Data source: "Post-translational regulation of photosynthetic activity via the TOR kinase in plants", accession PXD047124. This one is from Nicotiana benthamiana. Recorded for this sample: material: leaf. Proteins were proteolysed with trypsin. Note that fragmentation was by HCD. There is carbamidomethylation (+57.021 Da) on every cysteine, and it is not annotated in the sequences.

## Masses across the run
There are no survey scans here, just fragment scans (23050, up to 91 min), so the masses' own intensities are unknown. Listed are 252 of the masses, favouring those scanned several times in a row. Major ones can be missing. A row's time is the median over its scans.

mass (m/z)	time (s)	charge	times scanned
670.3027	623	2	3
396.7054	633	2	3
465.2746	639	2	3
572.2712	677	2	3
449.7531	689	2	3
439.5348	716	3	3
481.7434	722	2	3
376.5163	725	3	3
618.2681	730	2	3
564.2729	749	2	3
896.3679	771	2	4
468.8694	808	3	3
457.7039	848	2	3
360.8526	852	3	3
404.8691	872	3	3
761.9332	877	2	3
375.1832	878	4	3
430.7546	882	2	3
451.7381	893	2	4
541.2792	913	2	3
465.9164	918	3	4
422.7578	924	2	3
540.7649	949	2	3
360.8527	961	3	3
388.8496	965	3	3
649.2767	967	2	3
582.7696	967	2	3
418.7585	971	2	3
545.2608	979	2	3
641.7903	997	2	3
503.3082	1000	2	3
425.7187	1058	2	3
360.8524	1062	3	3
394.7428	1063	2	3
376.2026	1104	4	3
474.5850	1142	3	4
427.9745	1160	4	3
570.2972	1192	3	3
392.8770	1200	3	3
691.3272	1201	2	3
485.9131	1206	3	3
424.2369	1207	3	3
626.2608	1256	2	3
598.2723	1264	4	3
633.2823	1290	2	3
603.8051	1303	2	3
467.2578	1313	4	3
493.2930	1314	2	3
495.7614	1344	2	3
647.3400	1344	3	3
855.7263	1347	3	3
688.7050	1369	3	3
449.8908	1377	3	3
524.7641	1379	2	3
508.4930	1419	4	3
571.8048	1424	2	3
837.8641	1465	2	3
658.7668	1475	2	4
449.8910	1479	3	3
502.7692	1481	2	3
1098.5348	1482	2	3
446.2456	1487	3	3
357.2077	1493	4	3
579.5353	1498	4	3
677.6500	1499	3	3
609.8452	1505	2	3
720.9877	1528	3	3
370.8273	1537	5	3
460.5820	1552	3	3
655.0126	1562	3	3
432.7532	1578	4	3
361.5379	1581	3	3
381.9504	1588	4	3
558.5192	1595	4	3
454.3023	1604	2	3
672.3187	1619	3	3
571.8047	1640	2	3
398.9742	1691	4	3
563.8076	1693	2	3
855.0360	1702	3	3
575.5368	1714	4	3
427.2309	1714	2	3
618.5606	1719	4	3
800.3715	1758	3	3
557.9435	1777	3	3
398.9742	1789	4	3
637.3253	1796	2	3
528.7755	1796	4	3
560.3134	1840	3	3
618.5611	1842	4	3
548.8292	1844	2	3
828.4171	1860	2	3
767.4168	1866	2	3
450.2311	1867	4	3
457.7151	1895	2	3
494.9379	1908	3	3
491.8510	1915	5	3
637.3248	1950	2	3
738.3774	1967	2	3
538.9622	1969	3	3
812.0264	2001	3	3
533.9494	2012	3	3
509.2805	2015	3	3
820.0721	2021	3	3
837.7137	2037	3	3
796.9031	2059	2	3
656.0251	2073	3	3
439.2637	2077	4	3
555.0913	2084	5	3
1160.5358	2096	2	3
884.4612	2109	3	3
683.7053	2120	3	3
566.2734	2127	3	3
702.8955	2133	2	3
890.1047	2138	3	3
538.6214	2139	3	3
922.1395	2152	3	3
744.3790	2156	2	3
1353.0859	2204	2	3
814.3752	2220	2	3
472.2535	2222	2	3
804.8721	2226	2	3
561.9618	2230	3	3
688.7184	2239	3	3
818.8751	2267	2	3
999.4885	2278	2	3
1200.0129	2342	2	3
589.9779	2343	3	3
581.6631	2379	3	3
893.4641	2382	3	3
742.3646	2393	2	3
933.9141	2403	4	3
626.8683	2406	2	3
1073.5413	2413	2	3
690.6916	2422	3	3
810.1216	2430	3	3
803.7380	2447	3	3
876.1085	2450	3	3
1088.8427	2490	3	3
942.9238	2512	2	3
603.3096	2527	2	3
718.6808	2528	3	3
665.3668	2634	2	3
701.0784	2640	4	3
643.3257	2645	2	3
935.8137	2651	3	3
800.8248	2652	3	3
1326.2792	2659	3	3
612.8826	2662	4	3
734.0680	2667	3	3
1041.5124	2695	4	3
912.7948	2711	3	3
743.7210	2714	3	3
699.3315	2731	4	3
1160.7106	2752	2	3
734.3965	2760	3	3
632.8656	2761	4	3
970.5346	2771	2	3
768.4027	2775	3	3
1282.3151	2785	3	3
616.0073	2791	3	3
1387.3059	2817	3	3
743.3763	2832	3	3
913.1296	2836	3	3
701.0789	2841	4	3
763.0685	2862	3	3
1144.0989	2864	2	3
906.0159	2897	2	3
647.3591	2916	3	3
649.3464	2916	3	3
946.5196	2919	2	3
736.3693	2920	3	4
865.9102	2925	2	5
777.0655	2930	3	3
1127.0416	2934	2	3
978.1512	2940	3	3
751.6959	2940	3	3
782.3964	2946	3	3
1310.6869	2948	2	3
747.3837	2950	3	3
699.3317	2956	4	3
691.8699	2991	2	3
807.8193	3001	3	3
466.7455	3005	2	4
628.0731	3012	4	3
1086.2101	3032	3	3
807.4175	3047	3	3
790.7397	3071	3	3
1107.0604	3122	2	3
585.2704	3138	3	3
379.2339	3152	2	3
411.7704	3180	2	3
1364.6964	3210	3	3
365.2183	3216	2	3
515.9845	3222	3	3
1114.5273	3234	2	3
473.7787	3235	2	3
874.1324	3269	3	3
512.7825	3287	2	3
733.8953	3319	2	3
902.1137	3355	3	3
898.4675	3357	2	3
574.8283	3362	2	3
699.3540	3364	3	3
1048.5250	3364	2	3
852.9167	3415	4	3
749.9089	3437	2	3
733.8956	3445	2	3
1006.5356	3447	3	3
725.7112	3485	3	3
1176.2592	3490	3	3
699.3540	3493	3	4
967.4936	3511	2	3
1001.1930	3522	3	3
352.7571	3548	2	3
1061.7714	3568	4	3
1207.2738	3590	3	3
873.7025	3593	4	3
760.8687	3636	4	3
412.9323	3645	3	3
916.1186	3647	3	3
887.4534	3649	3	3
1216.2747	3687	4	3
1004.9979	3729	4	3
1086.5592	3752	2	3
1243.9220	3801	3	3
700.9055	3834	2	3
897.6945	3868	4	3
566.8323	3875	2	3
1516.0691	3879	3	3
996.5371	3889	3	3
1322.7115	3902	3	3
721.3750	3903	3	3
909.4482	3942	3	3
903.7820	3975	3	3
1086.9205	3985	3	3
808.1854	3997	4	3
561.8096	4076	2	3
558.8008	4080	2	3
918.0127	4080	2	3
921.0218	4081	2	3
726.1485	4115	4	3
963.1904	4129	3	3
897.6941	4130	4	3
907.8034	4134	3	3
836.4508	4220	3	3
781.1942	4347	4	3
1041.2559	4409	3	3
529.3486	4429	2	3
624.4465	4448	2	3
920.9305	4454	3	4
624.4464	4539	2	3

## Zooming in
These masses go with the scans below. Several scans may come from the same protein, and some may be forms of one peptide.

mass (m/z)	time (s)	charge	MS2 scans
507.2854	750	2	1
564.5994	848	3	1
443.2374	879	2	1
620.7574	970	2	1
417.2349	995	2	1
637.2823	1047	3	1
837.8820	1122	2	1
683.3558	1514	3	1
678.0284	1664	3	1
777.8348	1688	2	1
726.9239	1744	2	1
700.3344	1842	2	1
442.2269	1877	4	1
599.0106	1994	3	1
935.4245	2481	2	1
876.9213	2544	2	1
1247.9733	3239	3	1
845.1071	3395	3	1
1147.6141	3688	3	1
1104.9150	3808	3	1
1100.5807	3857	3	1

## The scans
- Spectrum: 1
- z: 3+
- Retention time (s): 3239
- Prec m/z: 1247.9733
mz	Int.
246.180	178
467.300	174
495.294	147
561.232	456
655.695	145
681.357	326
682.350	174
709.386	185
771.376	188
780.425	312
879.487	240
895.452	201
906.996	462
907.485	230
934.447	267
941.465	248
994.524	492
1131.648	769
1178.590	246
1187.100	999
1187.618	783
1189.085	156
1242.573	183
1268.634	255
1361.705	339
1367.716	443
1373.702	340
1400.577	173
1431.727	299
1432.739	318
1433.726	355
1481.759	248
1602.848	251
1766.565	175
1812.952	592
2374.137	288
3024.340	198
Peaks accounted for: y2 +VK 246.180; y10 1131.648; y12 +DD 1361.705; y13 +A 1432.739; y15 +GL 1602.848; y17 +PL 1812.952; y17++ 906.996; y23++ 1187.100; y24++ +Y 1268.634; y26++ +PL 1373.702; y28++ +TD 1481.759; b6 495.294; b8 +GE 681.357; b9 +V 780.425; y23-NH3++ 1178.590; a6 467.300; internal PGGSFD 561.232
Putative IDs:
  VAGGPLGEVTDPLYPGGSFDPLGLADDPEAFAELKVK - probable, 90%
Protein: Chlorophyll a-b binding protein 7, chloroplastic (CAB7, P27491, Nicotiana tabacum)

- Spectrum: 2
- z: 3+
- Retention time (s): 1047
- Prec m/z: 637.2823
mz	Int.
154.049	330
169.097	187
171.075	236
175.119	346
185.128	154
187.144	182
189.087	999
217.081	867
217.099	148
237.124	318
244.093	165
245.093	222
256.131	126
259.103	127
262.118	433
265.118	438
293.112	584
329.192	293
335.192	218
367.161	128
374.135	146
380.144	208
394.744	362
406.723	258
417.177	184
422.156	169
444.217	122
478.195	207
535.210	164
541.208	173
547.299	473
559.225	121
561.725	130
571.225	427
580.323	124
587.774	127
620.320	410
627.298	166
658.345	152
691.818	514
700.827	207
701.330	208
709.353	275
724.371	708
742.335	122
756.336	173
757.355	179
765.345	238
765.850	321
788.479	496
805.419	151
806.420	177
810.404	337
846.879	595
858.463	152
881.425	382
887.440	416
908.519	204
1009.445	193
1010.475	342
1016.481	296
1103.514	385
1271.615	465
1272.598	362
Peaks accounted for: y5 580.323; y7 +GS 724.371; y8 +Y 887.440; y8++ 444.217; y9 +E 1016.481; y10 +S 1103.514; y11++ +A 587.774; y12 +P 1271.615; y13++ +E 700.827; y14++ +E 765.345; y15++ +Y 846.879; b2 +SE 217.081; b3 +Y 380.144; y12-H2O++ 627.298; y13-H2O++ 691.818; y14-H2O++ 756.336; a2 189.087; internal PAS 256.131; internal EYE 422.156; y13++ iso1 701.330; y14++ iso1 765.850
Putative IDs:
  SEYEEPASEYGSGYGRK as its M+1 isotope - secure, 99%
Protein: Uncharacterized protein At5g39570 (LOC107774073, A0A1S3Y9T1, Nicotiana tabacum)

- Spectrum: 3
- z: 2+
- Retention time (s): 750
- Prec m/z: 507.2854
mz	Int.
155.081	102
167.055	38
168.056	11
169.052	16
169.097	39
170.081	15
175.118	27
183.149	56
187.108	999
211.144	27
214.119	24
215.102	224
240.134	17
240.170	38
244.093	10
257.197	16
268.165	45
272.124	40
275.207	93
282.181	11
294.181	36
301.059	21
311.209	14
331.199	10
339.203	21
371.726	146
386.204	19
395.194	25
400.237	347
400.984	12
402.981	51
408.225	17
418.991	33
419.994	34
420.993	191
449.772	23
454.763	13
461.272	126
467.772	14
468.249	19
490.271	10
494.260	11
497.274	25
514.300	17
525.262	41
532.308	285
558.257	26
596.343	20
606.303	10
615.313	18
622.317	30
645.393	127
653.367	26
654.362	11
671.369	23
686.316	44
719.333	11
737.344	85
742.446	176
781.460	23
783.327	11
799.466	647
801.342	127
Peaks accounted for: y2 +KK 275.207; y4 +GE 461.272; y5 +A 532.308; y6 +I 645.393; y7 +P 742.446; y7++ 371.726; y8 +G 799.466; y8++ 400.237; y9++ +V 449.772; b2 +DV 215.102; b3 +G 272.124; y2-H2O 257.197; y5-H2O 514.300; y8-H2O 781.460; a2 187.108; internal GP 155.081; internal PI-CO 183.149; internal PI 211.144; internal GPI 268.165; internal PIA 282.181; internal GPIA 339.203; internal AGEK 386.204; internal PIAGEK 596.343
Putative IDs:
  DVGPIAGEKK - secure, 99%
Protein: Histone H2B (LOC104220634, A0A1U7VU10, Nicotiana sylvestris)
Apparently also in the isolation window: DVDGAYM[Oxidation]TK, charge 2, m/z 508.22; its peaks: y3 395.194; y4 558.257; y6 686.316; y7 801.342

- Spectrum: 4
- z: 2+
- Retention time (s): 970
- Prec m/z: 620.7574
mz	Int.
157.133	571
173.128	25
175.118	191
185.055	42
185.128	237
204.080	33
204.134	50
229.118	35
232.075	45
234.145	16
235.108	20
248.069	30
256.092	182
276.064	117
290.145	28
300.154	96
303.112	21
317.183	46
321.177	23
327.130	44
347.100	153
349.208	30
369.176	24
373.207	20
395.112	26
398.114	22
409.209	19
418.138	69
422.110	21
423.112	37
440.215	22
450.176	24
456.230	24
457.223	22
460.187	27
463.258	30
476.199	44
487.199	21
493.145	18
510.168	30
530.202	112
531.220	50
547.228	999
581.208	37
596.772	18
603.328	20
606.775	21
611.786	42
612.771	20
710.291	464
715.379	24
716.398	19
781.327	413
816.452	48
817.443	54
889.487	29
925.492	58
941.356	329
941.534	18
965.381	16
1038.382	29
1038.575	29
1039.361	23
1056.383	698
Peaks accounted for: y1 +R 175.118; y2 +D 290.145; y3 +C 450.176; y4 +P 547.228; y5 +Y 710.291; y6 +A 781.327; y7 +C 941.356; y8 +D 1056.383; b2 +AI 185.128; b3 +D 300.154; b4 +C 460.187; b5 +A 531.220; y4-NH3 530.202; y8-H2O 1038.382; y8-NH3 1039.361; a2 157.133; internal CA-CO 204.080; internal ID 229.118; internal CA 232.075; internal AY 235.108; internal DC-CO 248.069; internal DC 276.064; internal DCA 347.100
Putative IDs:
  AIDCAYPCDR - secure, 99%
Protein: Pectin acetylesterase (LOC107795867, A0A1S4ABL6, Nicotiana tabacum)

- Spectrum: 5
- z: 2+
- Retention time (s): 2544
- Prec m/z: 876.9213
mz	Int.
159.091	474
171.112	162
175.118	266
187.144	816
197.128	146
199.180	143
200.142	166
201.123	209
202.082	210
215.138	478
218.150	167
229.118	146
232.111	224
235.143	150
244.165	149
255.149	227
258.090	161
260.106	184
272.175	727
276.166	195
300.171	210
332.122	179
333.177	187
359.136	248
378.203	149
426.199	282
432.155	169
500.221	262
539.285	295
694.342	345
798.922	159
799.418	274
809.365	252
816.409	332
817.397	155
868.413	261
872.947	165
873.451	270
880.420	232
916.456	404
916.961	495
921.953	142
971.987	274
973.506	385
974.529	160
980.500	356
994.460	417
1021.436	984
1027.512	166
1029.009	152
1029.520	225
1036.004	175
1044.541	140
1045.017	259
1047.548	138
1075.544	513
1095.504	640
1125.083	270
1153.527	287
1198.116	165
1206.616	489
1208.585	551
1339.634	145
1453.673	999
Peaks accounted for: y1 +R 175.118; y2 +T 276.166; y6 694.342; y7 +W 880.420; y8 +N 994.460; y9 +T 1095.504; y10 +L 1208.585; y11 +M 1339.634; y13 +GG 1453.673; b2 +WL 300.171; a2 272.175; precursor-NH3++ 868.413; imm(W) 159.091
Putative IDs:
  WLGGMLTNWSTTETR - secure, 99%
Protein: Small ribosomal subunit protein uS2c (rps2, Q3C1H0, Nicotiana sylvestris)

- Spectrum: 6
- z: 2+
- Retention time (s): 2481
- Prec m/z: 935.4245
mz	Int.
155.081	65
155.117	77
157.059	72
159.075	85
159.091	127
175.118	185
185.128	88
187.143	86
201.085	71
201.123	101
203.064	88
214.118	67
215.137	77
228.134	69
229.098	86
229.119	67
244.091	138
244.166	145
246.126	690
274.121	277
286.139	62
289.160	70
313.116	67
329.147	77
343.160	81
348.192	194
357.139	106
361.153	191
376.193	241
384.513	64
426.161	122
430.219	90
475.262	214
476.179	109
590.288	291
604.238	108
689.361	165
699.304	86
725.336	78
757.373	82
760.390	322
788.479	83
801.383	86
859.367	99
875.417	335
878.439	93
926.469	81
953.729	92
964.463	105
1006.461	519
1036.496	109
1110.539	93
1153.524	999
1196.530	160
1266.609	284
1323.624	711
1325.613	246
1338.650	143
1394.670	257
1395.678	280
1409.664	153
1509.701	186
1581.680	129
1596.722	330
Peaks accounted for: y1 +R 175.118; y3 +GG 289.160; y4 +S 376.193; y5 +V 475.262; y6 +D 590.288; y7 +V 689.361; y8 +A 760.390; y9 +D 875.417; y10 +M 1006.461; y11 +F 1153.524; y12 +L 1266.609; y13 +G 1323.624; y14 +A 1394.670; y15 +D 1509.701; y16 +S 1596.722; b2 +CL 274.121; b3 +S 361.153; b4 +D 476.179; b6 +AG 604.238; b15 1581.680; b7-H2O 699.304; a2 246.126; internal LS 201.123; internal SD 203.064; internal DAG 244.091; internal DAV 286.139; y14 iso1 1395.678
Putative IDs:
  CLSDAGLFMDAVDVSGGR - secure, 99%
Protein: Pectin acetylesterase (LOC107795867, A0A1S4ABL6, Nicotiana tabacum)

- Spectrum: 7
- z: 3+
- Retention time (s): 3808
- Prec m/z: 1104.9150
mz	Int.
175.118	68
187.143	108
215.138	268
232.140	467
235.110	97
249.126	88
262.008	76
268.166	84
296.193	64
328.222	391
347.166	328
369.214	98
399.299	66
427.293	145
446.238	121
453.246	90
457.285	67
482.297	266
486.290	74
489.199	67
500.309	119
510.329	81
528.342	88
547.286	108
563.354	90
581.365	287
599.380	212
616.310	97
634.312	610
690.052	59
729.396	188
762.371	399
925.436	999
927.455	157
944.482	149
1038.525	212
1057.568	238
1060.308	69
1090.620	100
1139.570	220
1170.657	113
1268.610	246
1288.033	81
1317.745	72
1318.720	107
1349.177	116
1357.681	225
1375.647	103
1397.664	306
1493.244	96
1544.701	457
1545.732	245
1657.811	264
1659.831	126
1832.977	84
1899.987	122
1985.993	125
Peaks accounted for: y1 +R 175.118; y2 +G 232.140; y3 +D 347.166; y4 +V 446.238; y5 +T 547.286; y6 +S 634.312; y7 +Q 762.371; y8 +Y 925.436; y9 +L 1038.525; y10 +T 1139.570; y11 +E 1268.610; y12 +E 1397.664; y13 +F 1544.701; y14 +L 1657.811; y18 1985.993; y25++ 1357.681; y28++ +VTA 1493.244; b2 +TL 215.138; b3 +L 328.222; b4 +V 427.293; b5 +T 528.342; b6 +A 599.380; y6-H2O 616.310; y25-NH3++ 1349.177; b5-H2O 510.329; b6-H2O 581.365; a2 187.143; a4 399.299; internal PGL 268.166; internal VTAP 369.214; internal PGLGQ 453.246
Putative IDs:
  TLLVTAPGLGQYISGAILFEETLYQSTVDGR - secure, 99%
Protein: a variant or close relative of Fructose-bisphosphate aldolase (LOC104238386, A0A1U7XN34, Nicotiana sylvestris)

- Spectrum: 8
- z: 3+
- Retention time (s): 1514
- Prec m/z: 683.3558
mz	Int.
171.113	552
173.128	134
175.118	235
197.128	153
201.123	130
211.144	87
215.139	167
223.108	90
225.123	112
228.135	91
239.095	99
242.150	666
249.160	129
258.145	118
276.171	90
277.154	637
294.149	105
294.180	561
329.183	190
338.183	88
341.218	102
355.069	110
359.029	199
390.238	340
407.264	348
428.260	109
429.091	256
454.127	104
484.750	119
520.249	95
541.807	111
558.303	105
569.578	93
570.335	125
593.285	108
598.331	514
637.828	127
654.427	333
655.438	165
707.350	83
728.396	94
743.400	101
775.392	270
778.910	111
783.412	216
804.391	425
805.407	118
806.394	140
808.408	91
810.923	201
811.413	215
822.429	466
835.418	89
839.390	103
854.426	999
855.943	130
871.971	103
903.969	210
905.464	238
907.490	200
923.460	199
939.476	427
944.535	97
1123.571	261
Peaks accounted for: y1 +R 175.118; y11++ 637.828; y13++ +FQ 775.392; y15++ +SA 854.426; y16++ +V 903.969; y17++ +A 939.476; b2 +AV 171.113; b3 +A 242.150; b4 +V 341.218; y15-CH4SO++ 822.429; b16-H2O++ 835.418; internal AVS 258.145; internal AVSA 329.183
Putative IDs:
  AVAVSAFQSETPRPVM[Oxidation]VSR - probable, 90%
Protein: Translocase of chloroplast (LOC107780482, A0A1S3YWJ9, Nicotiana tabacum)

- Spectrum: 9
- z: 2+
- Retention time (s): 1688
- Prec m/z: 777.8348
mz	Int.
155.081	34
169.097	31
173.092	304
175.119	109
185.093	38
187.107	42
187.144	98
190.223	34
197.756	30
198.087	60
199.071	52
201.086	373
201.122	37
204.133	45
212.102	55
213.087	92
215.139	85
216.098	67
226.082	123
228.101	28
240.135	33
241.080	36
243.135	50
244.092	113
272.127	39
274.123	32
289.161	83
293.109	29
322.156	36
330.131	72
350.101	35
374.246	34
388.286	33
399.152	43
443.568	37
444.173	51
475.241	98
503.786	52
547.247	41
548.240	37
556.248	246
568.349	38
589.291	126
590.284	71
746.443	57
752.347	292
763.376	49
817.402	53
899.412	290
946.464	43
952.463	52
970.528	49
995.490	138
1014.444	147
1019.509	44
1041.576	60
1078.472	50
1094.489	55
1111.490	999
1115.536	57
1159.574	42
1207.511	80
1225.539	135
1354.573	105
Peaks accounted for: y1 +R 175.119; y2 +N 289.161; y3 +W 475.241; y4 +N 589.291; y5 +Y 752.347; y6 +F 899.412; y7 +D 1014.444; y8 +P 1111.490; y8++ 556.248; y9 +N 1225.539; y10 +E 1354.573; b2 +AE 201.086; b3 +E 330.131; b4 +N 444.173; y8-H2O++ 547.247; y9-H2O 1207.511; a2 173.092; internal PD-CO 185.093; internal NP 212.102; internal PD 213.087; internal EN-CO 216.098; internal EN-H2O 226.082; internal EN 244.092
Putative IDs:
  AEENPDFYNWNR - secure, 99%
Protein: Pectin acetylesterase (LOC107795867, A0A1S4ABL6, Nicotiana tabacum)

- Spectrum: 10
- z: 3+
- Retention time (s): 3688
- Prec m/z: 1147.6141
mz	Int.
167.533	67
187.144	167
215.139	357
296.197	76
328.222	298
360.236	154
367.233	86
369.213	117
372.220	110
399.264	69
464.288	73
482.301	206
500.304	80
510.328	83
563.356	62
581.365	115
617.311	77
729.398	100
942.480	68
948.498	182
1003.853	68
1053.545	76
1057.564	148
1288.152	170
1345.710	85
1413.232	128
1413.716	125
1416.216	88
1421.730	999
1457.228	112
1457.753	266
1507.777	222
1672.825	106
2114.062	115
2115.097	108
Relative to scan 7, this peptide measures about 128.10 Da heavier. The peaks in common include scan 7's b2 and b3. Shifted by that mass, divided by the ion's charge: scan 7's y2 to 360.236 (y3 here), y8 to 1053.545 (y9 here), y13 to 1672.825 (y14 here), y18 to 2114.062 (y19 here), y25++ to 1421.730 (y26++ here).
Peaks accounted for: y3 +GRK 360.236; y9 1053.545; y14 1672.825; y19 2114.062; y23++ 1288.152; y26++ +PGL 1421.730; y28++ +TA 1507.777; b2 +TL 215.139; b3 +L 328.222; y26-NH3++ 1413.232; b5-H2O 510.328; b6-H2O 581.365; a2 187.144; internal VTAP 369.213
Putative IDs:
  TLLVTAPGLGQYISGAILFEETLYQSTVDGRK - probable, 90%
Protein: a variant or close relative of Fructose-bisphosphate aldolase (LOC104238386, A0A1U7XN34, Nicotiana sylvestris)

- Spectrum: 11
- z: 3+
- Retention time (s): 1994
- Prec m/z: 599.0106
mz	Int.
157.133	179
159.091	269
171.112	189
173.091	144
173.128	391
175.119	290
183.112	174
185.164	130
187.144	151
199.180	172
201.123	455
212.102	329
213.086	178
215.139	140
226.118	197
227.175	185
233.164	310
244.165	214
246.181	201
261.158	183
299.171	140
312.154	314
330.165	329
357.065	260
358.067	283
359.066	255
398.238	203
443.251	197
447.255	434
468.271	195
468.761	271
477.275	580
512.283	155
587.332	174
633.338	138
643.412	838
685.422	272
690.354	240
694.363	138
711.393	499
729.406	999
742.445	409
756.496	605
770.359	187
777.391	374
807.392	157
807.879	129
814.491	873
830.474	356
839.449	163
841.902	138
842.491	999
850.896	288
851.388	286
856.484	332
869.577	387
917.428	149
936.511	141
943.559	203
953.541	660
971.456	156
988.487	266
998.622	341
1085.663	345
Peaks accounted for: y2 +VK 246.181; y7 685.422; y8 +G 742.445; y9 +N 856.484; y10 +P 953.541; y10++ 477.275; b6 729.406; b7 +I 842.491; y10-NH3 936.511; y10-H2O++ 468.271; y10-NH3++ 468.761; b6-H2O 711.393; a7 814.491; imm(W) 159.091
Putative IDs:
  WRTVVSIPNGPSALAVK - probable, 90%
Protein: Fructose-bisphosphate aldolase (LOC104238386, A0A1U7XN34, Nicotiana sylvestris)
Apparently also in the isolation window: LSELLGIQVVK, charge 2, m/z 599.87; its peaks: b2 201.123; b3 330.165; b4 443.251; y6 643.412; y7 756.496; y8 869.577; y9 998.622; y10 1085.663

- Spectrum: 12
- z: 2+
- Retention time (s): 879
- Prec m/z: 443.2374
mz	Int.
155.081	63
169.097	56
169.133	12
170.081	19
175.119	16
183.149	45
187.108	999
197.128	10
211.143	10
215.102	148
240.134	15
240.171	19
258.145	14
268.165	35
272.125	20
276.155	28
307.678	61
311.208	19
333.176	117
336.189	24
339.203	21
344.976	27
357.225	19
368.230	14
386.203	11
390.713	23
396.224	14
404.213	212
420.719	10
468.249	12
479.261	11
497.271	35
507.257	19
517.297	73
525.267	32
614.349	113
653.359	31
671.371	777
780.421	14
Against scan 3, this peptide measures about 128.10 Da lighter. Recurring here: scan 3's b2 and b3. Shifted by that mass, divided by the ion's charge: scan 3's y4 to 333.176 (y3 here), y5 to 404.213 (y4 here), y6 to 517.297 (y5 here), y7 to 614.349 (y6 here), y7++ to 307.678 (y6++ here).
Peaks accounted for: y2 +EK 276.155; y3 +G 333.176; y4 +A 404.213; y5 +I 517.297; y6 +P 614.349; y6++ 307.678; y7 +G 671.371; y7++ 336.189; b2 +DV 215.102; b3 +G 272.125; y2-H2O 258.145; y4-H2O 386.203; y7-H2O 653.359; a2 187.108; internal GP 155.081; internal PI-CO 183.149; internal PI 211.143; internal GPI 268.165; internal GPIA 339.203
Putative IDs:
  DVGPIAGEK - secure, 99%
Protein: Histone H2B (LOC104220634, A0A1U7VU10, Nicotiana sylvestris)

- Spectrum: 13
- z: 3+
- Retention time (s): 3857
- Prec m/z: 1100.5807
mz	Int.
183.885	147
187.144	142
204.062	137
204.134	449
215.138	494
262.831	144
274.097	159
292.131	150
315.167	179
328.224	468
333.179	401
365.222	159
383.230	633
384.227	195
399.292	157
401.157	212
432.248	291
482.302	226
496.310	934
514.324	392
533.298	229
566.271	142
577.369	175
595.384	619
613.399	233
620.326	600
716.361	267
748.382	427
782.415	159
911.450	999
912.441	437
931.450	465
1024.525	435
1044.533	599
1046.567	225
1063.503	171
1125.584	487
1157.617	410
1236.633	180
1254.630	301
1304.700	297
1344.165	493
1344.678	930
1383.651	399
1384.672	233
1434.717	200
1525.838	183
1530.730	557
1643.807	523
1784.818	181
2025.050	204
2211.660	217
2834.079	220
Peaks accounted for: y2 +GK 204.134; y3 +E 333.179; y4 +V 432.248; y5 +T 533.298; y6 +S 620.326; y7 +Q 748.382; y8 +Y 911.450; y9 +L 1024.525; y10 +T 1125.584; y11 +E 1254.630; y12 +E 1383.651; y13 +F 1530.730; y14 +L 1643.807; y25++ 1344.165; b2 +TL 215.138; b3 +L 328.224; b5 +VS 514.324; b6 +V 613.399; y3-H2O 315.167; y11-H2O 1236.633; b5-H2O 496.310; b6-H2O 595.384; b16-H2O 1525.838; a2 187.144; internal YQ 292.131; internal VSVP 383.230; y25++ iso1 1344.678
Putative IDs:
  TLLVSVPGLGDYISGAILFEETLYQSTVEGK - secure, 99%
Protein: a variant or close relative of Fructose-bisphosphate aldolase (LOC104238386, A0A1U7XN34, Nicotiana sylvestris)

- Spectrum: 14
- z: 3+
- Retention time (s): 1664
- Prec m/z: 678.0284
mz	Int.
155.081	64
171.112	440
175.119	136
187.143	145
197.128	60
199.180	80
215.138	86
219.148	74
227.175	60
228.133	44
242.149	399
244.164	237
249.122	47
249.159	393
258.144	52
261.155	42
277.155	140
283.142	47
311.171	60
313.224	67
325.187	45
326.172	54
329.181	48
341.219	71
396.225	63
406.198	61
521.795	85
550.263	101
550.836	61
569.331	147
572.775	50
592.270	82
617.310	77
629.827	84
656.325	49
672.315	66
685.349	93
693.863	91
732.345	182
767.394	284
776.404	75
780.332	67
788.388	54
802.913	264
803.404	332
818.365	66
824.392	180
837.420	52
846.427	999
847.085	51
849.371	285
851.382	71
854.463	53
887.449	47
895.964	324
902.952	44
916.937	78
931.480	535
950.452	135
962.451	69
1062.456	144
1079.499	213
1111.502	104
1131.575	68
Against scan 8, the neutral mass is about 15.98 Da lighter. Recurring here: scan 8's b2, b3, b4 and y1. Moved by the same mass, divided by the ion's charge: that scan's y11++ to 629.827, y13++ to 767.394, y15++ to 846.427, y16++ to 895.964, y17++ to 931.480.
Peaks accounted for: y1 +R 175.119; y9++ 521.795; y11++ +SE 629.827; y12++ +Q 693.863; y13++ +F 767.394; y14++ +A 802.913; y15++ +S 846.427; y16++ +V 895.964; y17++ +A 931.480; b2 +AV 171.112; b3 +A 242.149; b4 +V 341.219; y12-NH3++ 685.349; y15-H2O++ 837.420; y16-NH3++ 887.449; a4 313.224; internal PV 197.128; internal AVS 258.144; internal AVSA 329.181
Putative IDs:
  AVAVSAFQSETPRPVMVSR - secure, 99%
Protein: Translocase of chloroplast (LOC107780482, A0A1S3YWJ9, Nicotiana tabacum)

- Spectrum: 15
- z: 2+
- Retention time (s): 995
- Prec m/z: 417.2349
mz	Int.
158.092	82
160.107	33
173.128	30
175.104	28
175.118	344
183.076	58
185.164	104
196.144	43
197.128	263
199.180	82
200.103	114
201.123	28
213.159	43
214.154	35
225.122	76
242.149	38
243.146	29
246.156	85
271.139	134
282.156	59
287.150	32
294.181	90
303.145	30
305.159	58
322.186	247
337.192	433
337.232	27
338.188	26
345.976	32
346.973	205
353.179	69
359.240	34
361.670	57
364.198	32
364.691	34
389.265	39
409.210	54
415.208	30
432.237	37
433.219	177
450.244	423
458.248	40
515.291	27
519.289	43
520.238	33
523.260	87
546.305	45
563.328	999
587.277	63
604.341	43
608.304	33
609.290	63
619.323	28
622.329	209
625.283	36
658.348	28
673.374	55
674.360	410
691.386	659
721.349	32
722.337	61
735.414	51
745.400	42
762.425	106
Peaks accounted for: y1 +R 175.118; y2 +F 322.186; y3 +Q 450.244; y4 +L 563.328; y5 +Q 691.386; y6 +A 762.425; b3 +AAQ 271.139; y1-NH3 158.092; y2-NH3 305.159; y3-H2O 432.237; y3-NH3 433.219; y4-NH3 546.305; y5-NH3 674.360; y6-NH3 745.400; a3 243.146; internal AQ 200.103; internal QL-CO 214.154; internal QL 242.149
Putative IDs:
  AAQLQFR - secure, 99%
Protein: Pectin acetylesterase (LOC107795867, A0A1S4ABL6, Nicotiana tabacum)

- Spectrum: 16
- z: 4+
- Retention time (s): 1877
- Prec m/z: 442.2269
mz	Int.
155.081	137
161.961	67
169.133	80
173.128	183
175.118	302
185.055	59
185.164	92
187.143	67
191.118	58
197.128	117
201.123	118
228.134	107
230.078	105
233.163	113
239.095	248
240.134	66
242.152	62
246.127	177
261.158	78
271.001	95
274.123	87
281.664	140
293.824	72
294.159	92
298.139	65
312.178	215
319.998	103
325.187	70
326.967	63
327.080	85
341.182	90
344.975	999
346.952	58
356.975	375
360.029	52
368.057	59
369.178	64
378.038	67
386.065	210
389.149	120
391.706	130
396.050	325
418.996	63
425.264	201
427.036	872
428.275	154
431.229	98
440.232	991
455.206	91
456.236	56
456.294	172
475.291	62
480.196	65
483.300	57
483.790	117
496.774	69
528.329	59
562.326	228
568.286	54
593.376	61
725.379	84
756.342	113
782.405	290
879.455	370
Peaks accounted for: y1 +R 175.118; y2 +H 312.178; y3 +I 425.264; y4 +H 562.326; y4++ 281.664; y5 +Y 725.379; y6 +G 782.405; y6++ 391.706; y7 +P 879.455; y7++ 440.232; y7+++ 293.824; y8++ +L 496.774; b3 +GAV 228.134; b8-H2O 756.342; internal CLD 389.149; internal LPGY 431.229; internal PGYH 455.206; internal PGYHI 568.286
Putative IDs:
  GAVCLDGTLPGYHIHR - secure, 99%
Protein: Pectin acetylesterase (LOC107795867, A0A1S4ABL6, Nicotiana tabacum)

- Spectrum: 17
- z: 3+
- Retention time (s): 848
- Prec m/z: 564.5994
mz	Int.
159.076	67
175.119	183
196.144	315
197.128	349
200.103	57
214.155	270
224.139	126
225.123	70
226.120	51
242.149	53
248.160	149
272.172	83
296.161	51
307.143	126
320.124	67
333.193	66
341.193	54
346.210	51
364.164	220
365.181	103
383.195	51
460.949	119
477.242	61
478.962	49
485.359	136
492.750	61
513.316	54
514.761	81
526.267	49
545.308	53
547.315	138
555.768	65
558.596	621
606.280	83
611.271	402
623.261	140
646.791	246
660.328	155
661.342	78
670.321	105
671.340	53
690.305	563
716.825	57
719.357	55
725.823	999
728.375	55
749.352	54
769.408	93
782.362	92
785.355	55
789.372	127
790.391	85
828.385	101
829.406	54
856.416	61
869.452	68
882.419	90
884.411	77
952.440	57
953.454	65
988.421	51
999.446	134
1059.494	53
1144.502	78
Peaks accounted for: y2 +CK 307.143; y3 +G 364.164; y5 +CV 623.261; y10++ 611.271; y11++ +A 646.791; y12++ +S 690.305; y13++ +A 725.823; y14++ +I 782.362; b2 +QI 242.149; b2-H2O 224.139; b2-NH3 225.123; b3-NH3 296.161; b4-NH3 383.195; b10-H2O++ 526.267; b11-H2O++ 606.280; a2 214.155; precursor-H2O+++ 558.596; internal AS 159.076
Putative IDs:
  QIASAPRTEDCVGCK - secure, 99%
Protein: Photosystem I iron-sulfur center (psaC, Q3C1Q3, Nicotiana sylvestris)

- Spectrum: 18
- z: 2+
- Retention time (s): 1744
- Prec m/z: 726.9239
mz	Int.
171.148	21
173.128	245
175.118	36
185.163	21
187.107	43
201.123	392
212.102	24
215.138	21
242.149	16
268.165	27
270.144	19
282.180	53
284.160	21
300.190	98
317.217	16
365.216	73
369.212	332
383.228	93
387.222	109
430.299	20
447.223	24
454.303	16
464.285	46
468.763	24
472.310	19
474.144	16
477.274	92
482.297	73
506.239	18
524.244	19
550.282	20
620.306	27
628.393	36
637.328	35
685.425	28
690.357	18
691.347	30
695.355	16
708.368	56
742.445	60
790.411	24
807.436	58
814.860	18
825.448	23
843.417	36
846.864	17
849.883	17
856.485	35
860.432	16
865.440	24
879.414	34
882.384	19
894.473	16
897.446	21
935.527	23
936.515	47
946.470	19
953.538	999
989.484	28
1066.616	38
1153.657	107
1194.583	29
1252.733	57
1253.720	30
Compared with scan 11, the neutral mass is about 342.18 Da lighter. The peaks in common include scan 11's y7, y8, y9, y10 and y10++. Moved by the same mass: that scan's b6 to 387.222 (b4 here).
Peaks accounted for: y3 +AVK 317.217; y4 +L 430.299; y7 +PSA 685.425; y8 +G 742.445; y9 +N 856.485; y10 +P 953.538; y10++ 477.274; y11 +I 1066.616; y12 +S 1153.657; y13 +V 1252.733; b2 +TV 201.123; b3 +V 300.190; b4 +S 387.222; y10-H2O 935.527; y10-NH3 936.515; y10-NH3++ 468.763; b3-H2O 282.180; b4-H2O 369.212; b5-H2O 482.297; a2 173.128; internal VS 187.107; internal PN 212.102; internal PNGPSA 524.244
Putative IDs:
  TVVSIPNGPSALAVK - secure, 99%
Protein: Fructose-bisphosphate aldolase (LOC104238386, A0A1U7XN34, Nicotiana sylvestris)

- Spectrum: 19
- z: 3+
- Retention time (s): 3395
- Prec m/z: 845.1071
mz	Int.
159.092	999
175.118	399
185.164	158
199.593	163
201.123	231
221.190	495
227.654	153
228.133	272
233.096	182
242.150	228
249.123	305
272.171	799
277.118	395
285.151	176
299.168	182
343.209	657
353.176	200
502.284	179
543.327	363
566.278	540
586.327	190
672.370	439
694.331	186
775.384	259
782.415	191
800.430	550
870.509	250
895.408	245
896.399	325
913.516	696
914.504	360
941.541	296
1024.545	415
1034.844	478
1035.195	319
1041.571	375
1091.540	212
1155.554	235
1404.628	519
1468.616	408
Peaks accounted for: y1 +R 175.118; y2 +P 272.171; y3 +A 343.209; y5 +SL 543.327; y6 +E 672.370; y7 +Q 800.430; y8 +L 913.516; y9 +Q 1041.571; b8 870.509; b9 +A 941.541; y7-H2O 782.415; y9-NH3 1024.545; internal SL 201.123; internal LN 228.133; internal QL 242.150; imm(W) 159.092
Putative IDs:
  TPLFLLNAAYDSWQLQESLAPR - probable, 90%
Protein: Pectin acetylesterase (LOC107795867, A0A1S4ABL6, Nicotiana tabacum)

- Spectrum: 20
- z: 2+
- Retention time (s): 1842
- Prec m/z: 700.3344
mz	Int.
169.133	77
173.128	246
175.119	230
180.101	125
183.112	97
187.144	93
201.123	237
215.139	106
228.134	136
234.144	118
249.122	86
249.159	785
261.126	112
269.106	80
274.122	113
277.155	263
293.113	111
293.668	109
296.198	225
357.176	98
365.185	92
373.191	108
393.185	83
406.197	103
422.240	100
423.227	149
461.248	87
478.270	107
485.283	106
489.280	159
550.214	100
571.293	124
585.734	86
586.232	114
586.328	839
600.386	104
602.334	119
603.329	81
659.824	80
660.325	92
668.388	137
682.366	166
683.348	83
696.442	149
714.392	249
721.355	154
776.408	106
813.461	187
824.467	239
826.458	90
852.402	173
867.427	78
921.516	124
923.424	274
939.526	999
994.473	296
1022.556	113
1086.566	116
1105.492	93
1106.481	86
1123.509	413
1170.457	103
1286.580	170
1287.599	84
Peaks accounted for: y2 +SK 234.144; y3 +M 365.185; y4 +L 478.270; y6 +NE 721.355; y7 +M 852.402; y8 +A 923.424; y9 +A 994.473; y10 +E 1123.509; y11 +Y 1286.580; b2 +IY 277.155; b3 +E 406.197; y4-NH3 461.248; y10-H2O 1105.492; y10-NH3 1106.481; a2 249.159; internal AAM 274.122; internal NEL 357.176
Putative IDs:
  IYEAAMNELMSK - secure, 99%
Protein: Pectin acetylesterase (LOC107795867, A0A1S4ABL6, Nicotiana tabacum)

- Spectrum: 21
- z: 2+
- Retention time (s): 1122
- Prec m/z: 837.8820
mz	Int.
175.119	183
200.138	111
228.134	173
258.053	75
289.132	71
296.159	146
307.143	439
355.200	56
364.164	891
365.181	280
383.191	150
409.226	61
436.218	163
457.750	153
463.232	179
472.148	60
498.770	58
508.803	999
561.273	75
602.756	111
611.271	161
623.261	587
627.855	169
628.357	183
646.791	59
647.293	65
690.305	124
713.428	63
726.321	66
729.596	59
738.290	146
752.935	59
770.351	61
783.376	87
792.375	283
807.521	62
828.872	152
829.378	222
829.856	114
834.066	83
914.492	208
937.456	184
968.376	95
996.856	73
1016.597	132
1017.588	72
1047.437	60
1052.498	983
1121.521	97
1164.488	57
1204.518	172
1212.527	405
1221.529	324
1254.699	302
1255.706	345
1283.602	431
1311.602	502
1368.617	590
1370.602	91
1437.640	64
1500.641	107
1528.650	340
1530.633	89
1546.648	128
Relative to scan 17, the neutral mass is about 17.03 Da lighter. The peaks in common include scan 17's y2, y3, y5, y10++, y11++ and y12++.
Peaks accounted for: y2 +CK 307.143; y3 +G 364.164; y4 +V 463.232; y5 +C 623.261; y6 +D 738.290; y8 +TE 968.376; y10 +PR 1221.529; y10++ 611.271; y11++ +A 646.791; y12++ +S 690.305; b3 +[Gln->pyro-Glu]-QIA 296.159; b4 +S 383.191; b10 1052.498; b11 +C 1212.527; b12 +V 1311.602; b13 +G 1368.617; b14 +C 1528.650; y2-H2O 289.132; y10-NH3++ 602.756; b4-H2O 365.181; b5-H2O 436.218; b12-H2O++ 647.293; a4 355.200; a12 1283.602; precursor-H2O++ 828.872; precursor-H2O++ iso1 829.378
Putative IDs:
  [Gln->pyro-Glu]-QIASAPRTEDCVGCK - secure, 99%
Protein: Photosystem I iron-sulfur center (psaC, Q3C1Q3, Nicotiana sylvestris)

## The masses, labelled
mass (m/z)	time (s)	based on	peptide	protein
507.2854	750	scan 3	DVGPIAGEKK	Histone H2B (A0A1U7VU10)
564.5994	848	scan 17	QIASAPRTEDCVGCK	psaC
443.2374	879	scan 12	DVGPIAGEK	Histone H2B (A0A1U7VU10)
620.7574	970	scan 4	AIDCAYPCDR	Pectin acetylesterase (A0A1S4ABL6)
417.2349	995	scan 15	AAQLQFR	Pectin acetylesterase (A0A1S4ABL6)
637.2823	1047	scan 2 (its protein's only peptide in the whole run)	SEYEEPASEYGSGYGRK as its M+1 isotope	Uncharacterized protein At5g39570 (A0A1S3Y9T1) (rests on one peptide)
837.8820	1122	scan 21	[Gln->pyro-Glu]-QIASAPRTEDCVGCK	psaC
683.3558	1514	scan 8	AVAVSAFQSETPRPVM[Oxidation]VSR	Translocase of chloroplast (A0A1S3YWJ9)
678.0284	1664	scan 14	AVAVSAFQSETPRPVMVSR	Translocase of chloroplast (A0A1S3YWJ9)
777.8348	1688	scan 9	AEENPDFYNWNR	Pectin acetylesterase (A0A1S4ABL6)
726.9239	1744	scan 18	TVVSIPNGPSALAVK	Fructose-bisphosphate aldolase (A0A1U7XN34)
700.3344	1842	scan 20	IYEAAMNELMSK	Pectin acetylesterase (A0A1S4ABL6)
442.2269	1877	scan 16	GAVCLDGTLPGYHIHR	Pectin acetylesterase (A0A1S4ABL6)
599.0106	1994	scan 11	WRTVVSIPNGPSALAVK	Fructose-bisphosphate aldolase (A0A1U7XN34)
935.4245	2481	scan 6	CLSDAGLFMDAVDVSGGR	Pectin acetylesterase (A0A1S4ABL6)
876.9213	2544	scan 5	WLGGMLTNWSTTETR	rps2
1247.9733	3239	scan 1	VAGGPLGEVTDPLYPGGSFDPLGLADDPEAFAELKVK	CAB7
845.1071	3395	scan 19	TPLFLLNAAYDSWQLQESLAPR	Pectin acetylesterase (A0A1S4ABL6)
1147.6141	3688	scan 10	TLLVTAPGLGQYISGAILFEETLYQSTVDGRK	a variant or close relative of Fructose-bisphosphate aldolase (A0A1U7XN34)
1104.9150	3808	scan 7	TLLVTAPGLGQYISGAILFEETLYQSTVDGR	a variant or close relative of Fructose-bisphosphate aldolase (A0A1U7XN34)
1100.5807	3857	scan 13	TLLVSVPGLGDYISGAILFEETLYQSTVEGK	a variant or close relative of Fructose-bisphosphate aldolase (A0A1U7XN34)

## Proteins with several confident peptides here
- Scans 3 and 12: 2 peptides of Histone H2B (LOC104220634, A0A1U7VU10, Nicotiana sylvestris). These scans cover residues 36-45 of its 143 residues.
- Scans 4, 6, 9, 15, 16, 19 and 20: 7 peptides of Pectin acetylesterase (LOC107795867, A0A1S4ABL6, Nicotiana tabacum). These scans cover residues 70-85, 138-149, 168-174, 178-189, 228-245, 289-310 and 404-413 of its 421 residues.
- Scans 7, 10, 11, 13 and 18: 5 peptides of Fructose-bisphosphate aldolase (LOC104238386, A0A1U7XN34, Nicotiana sylvestris) or of its close relatives.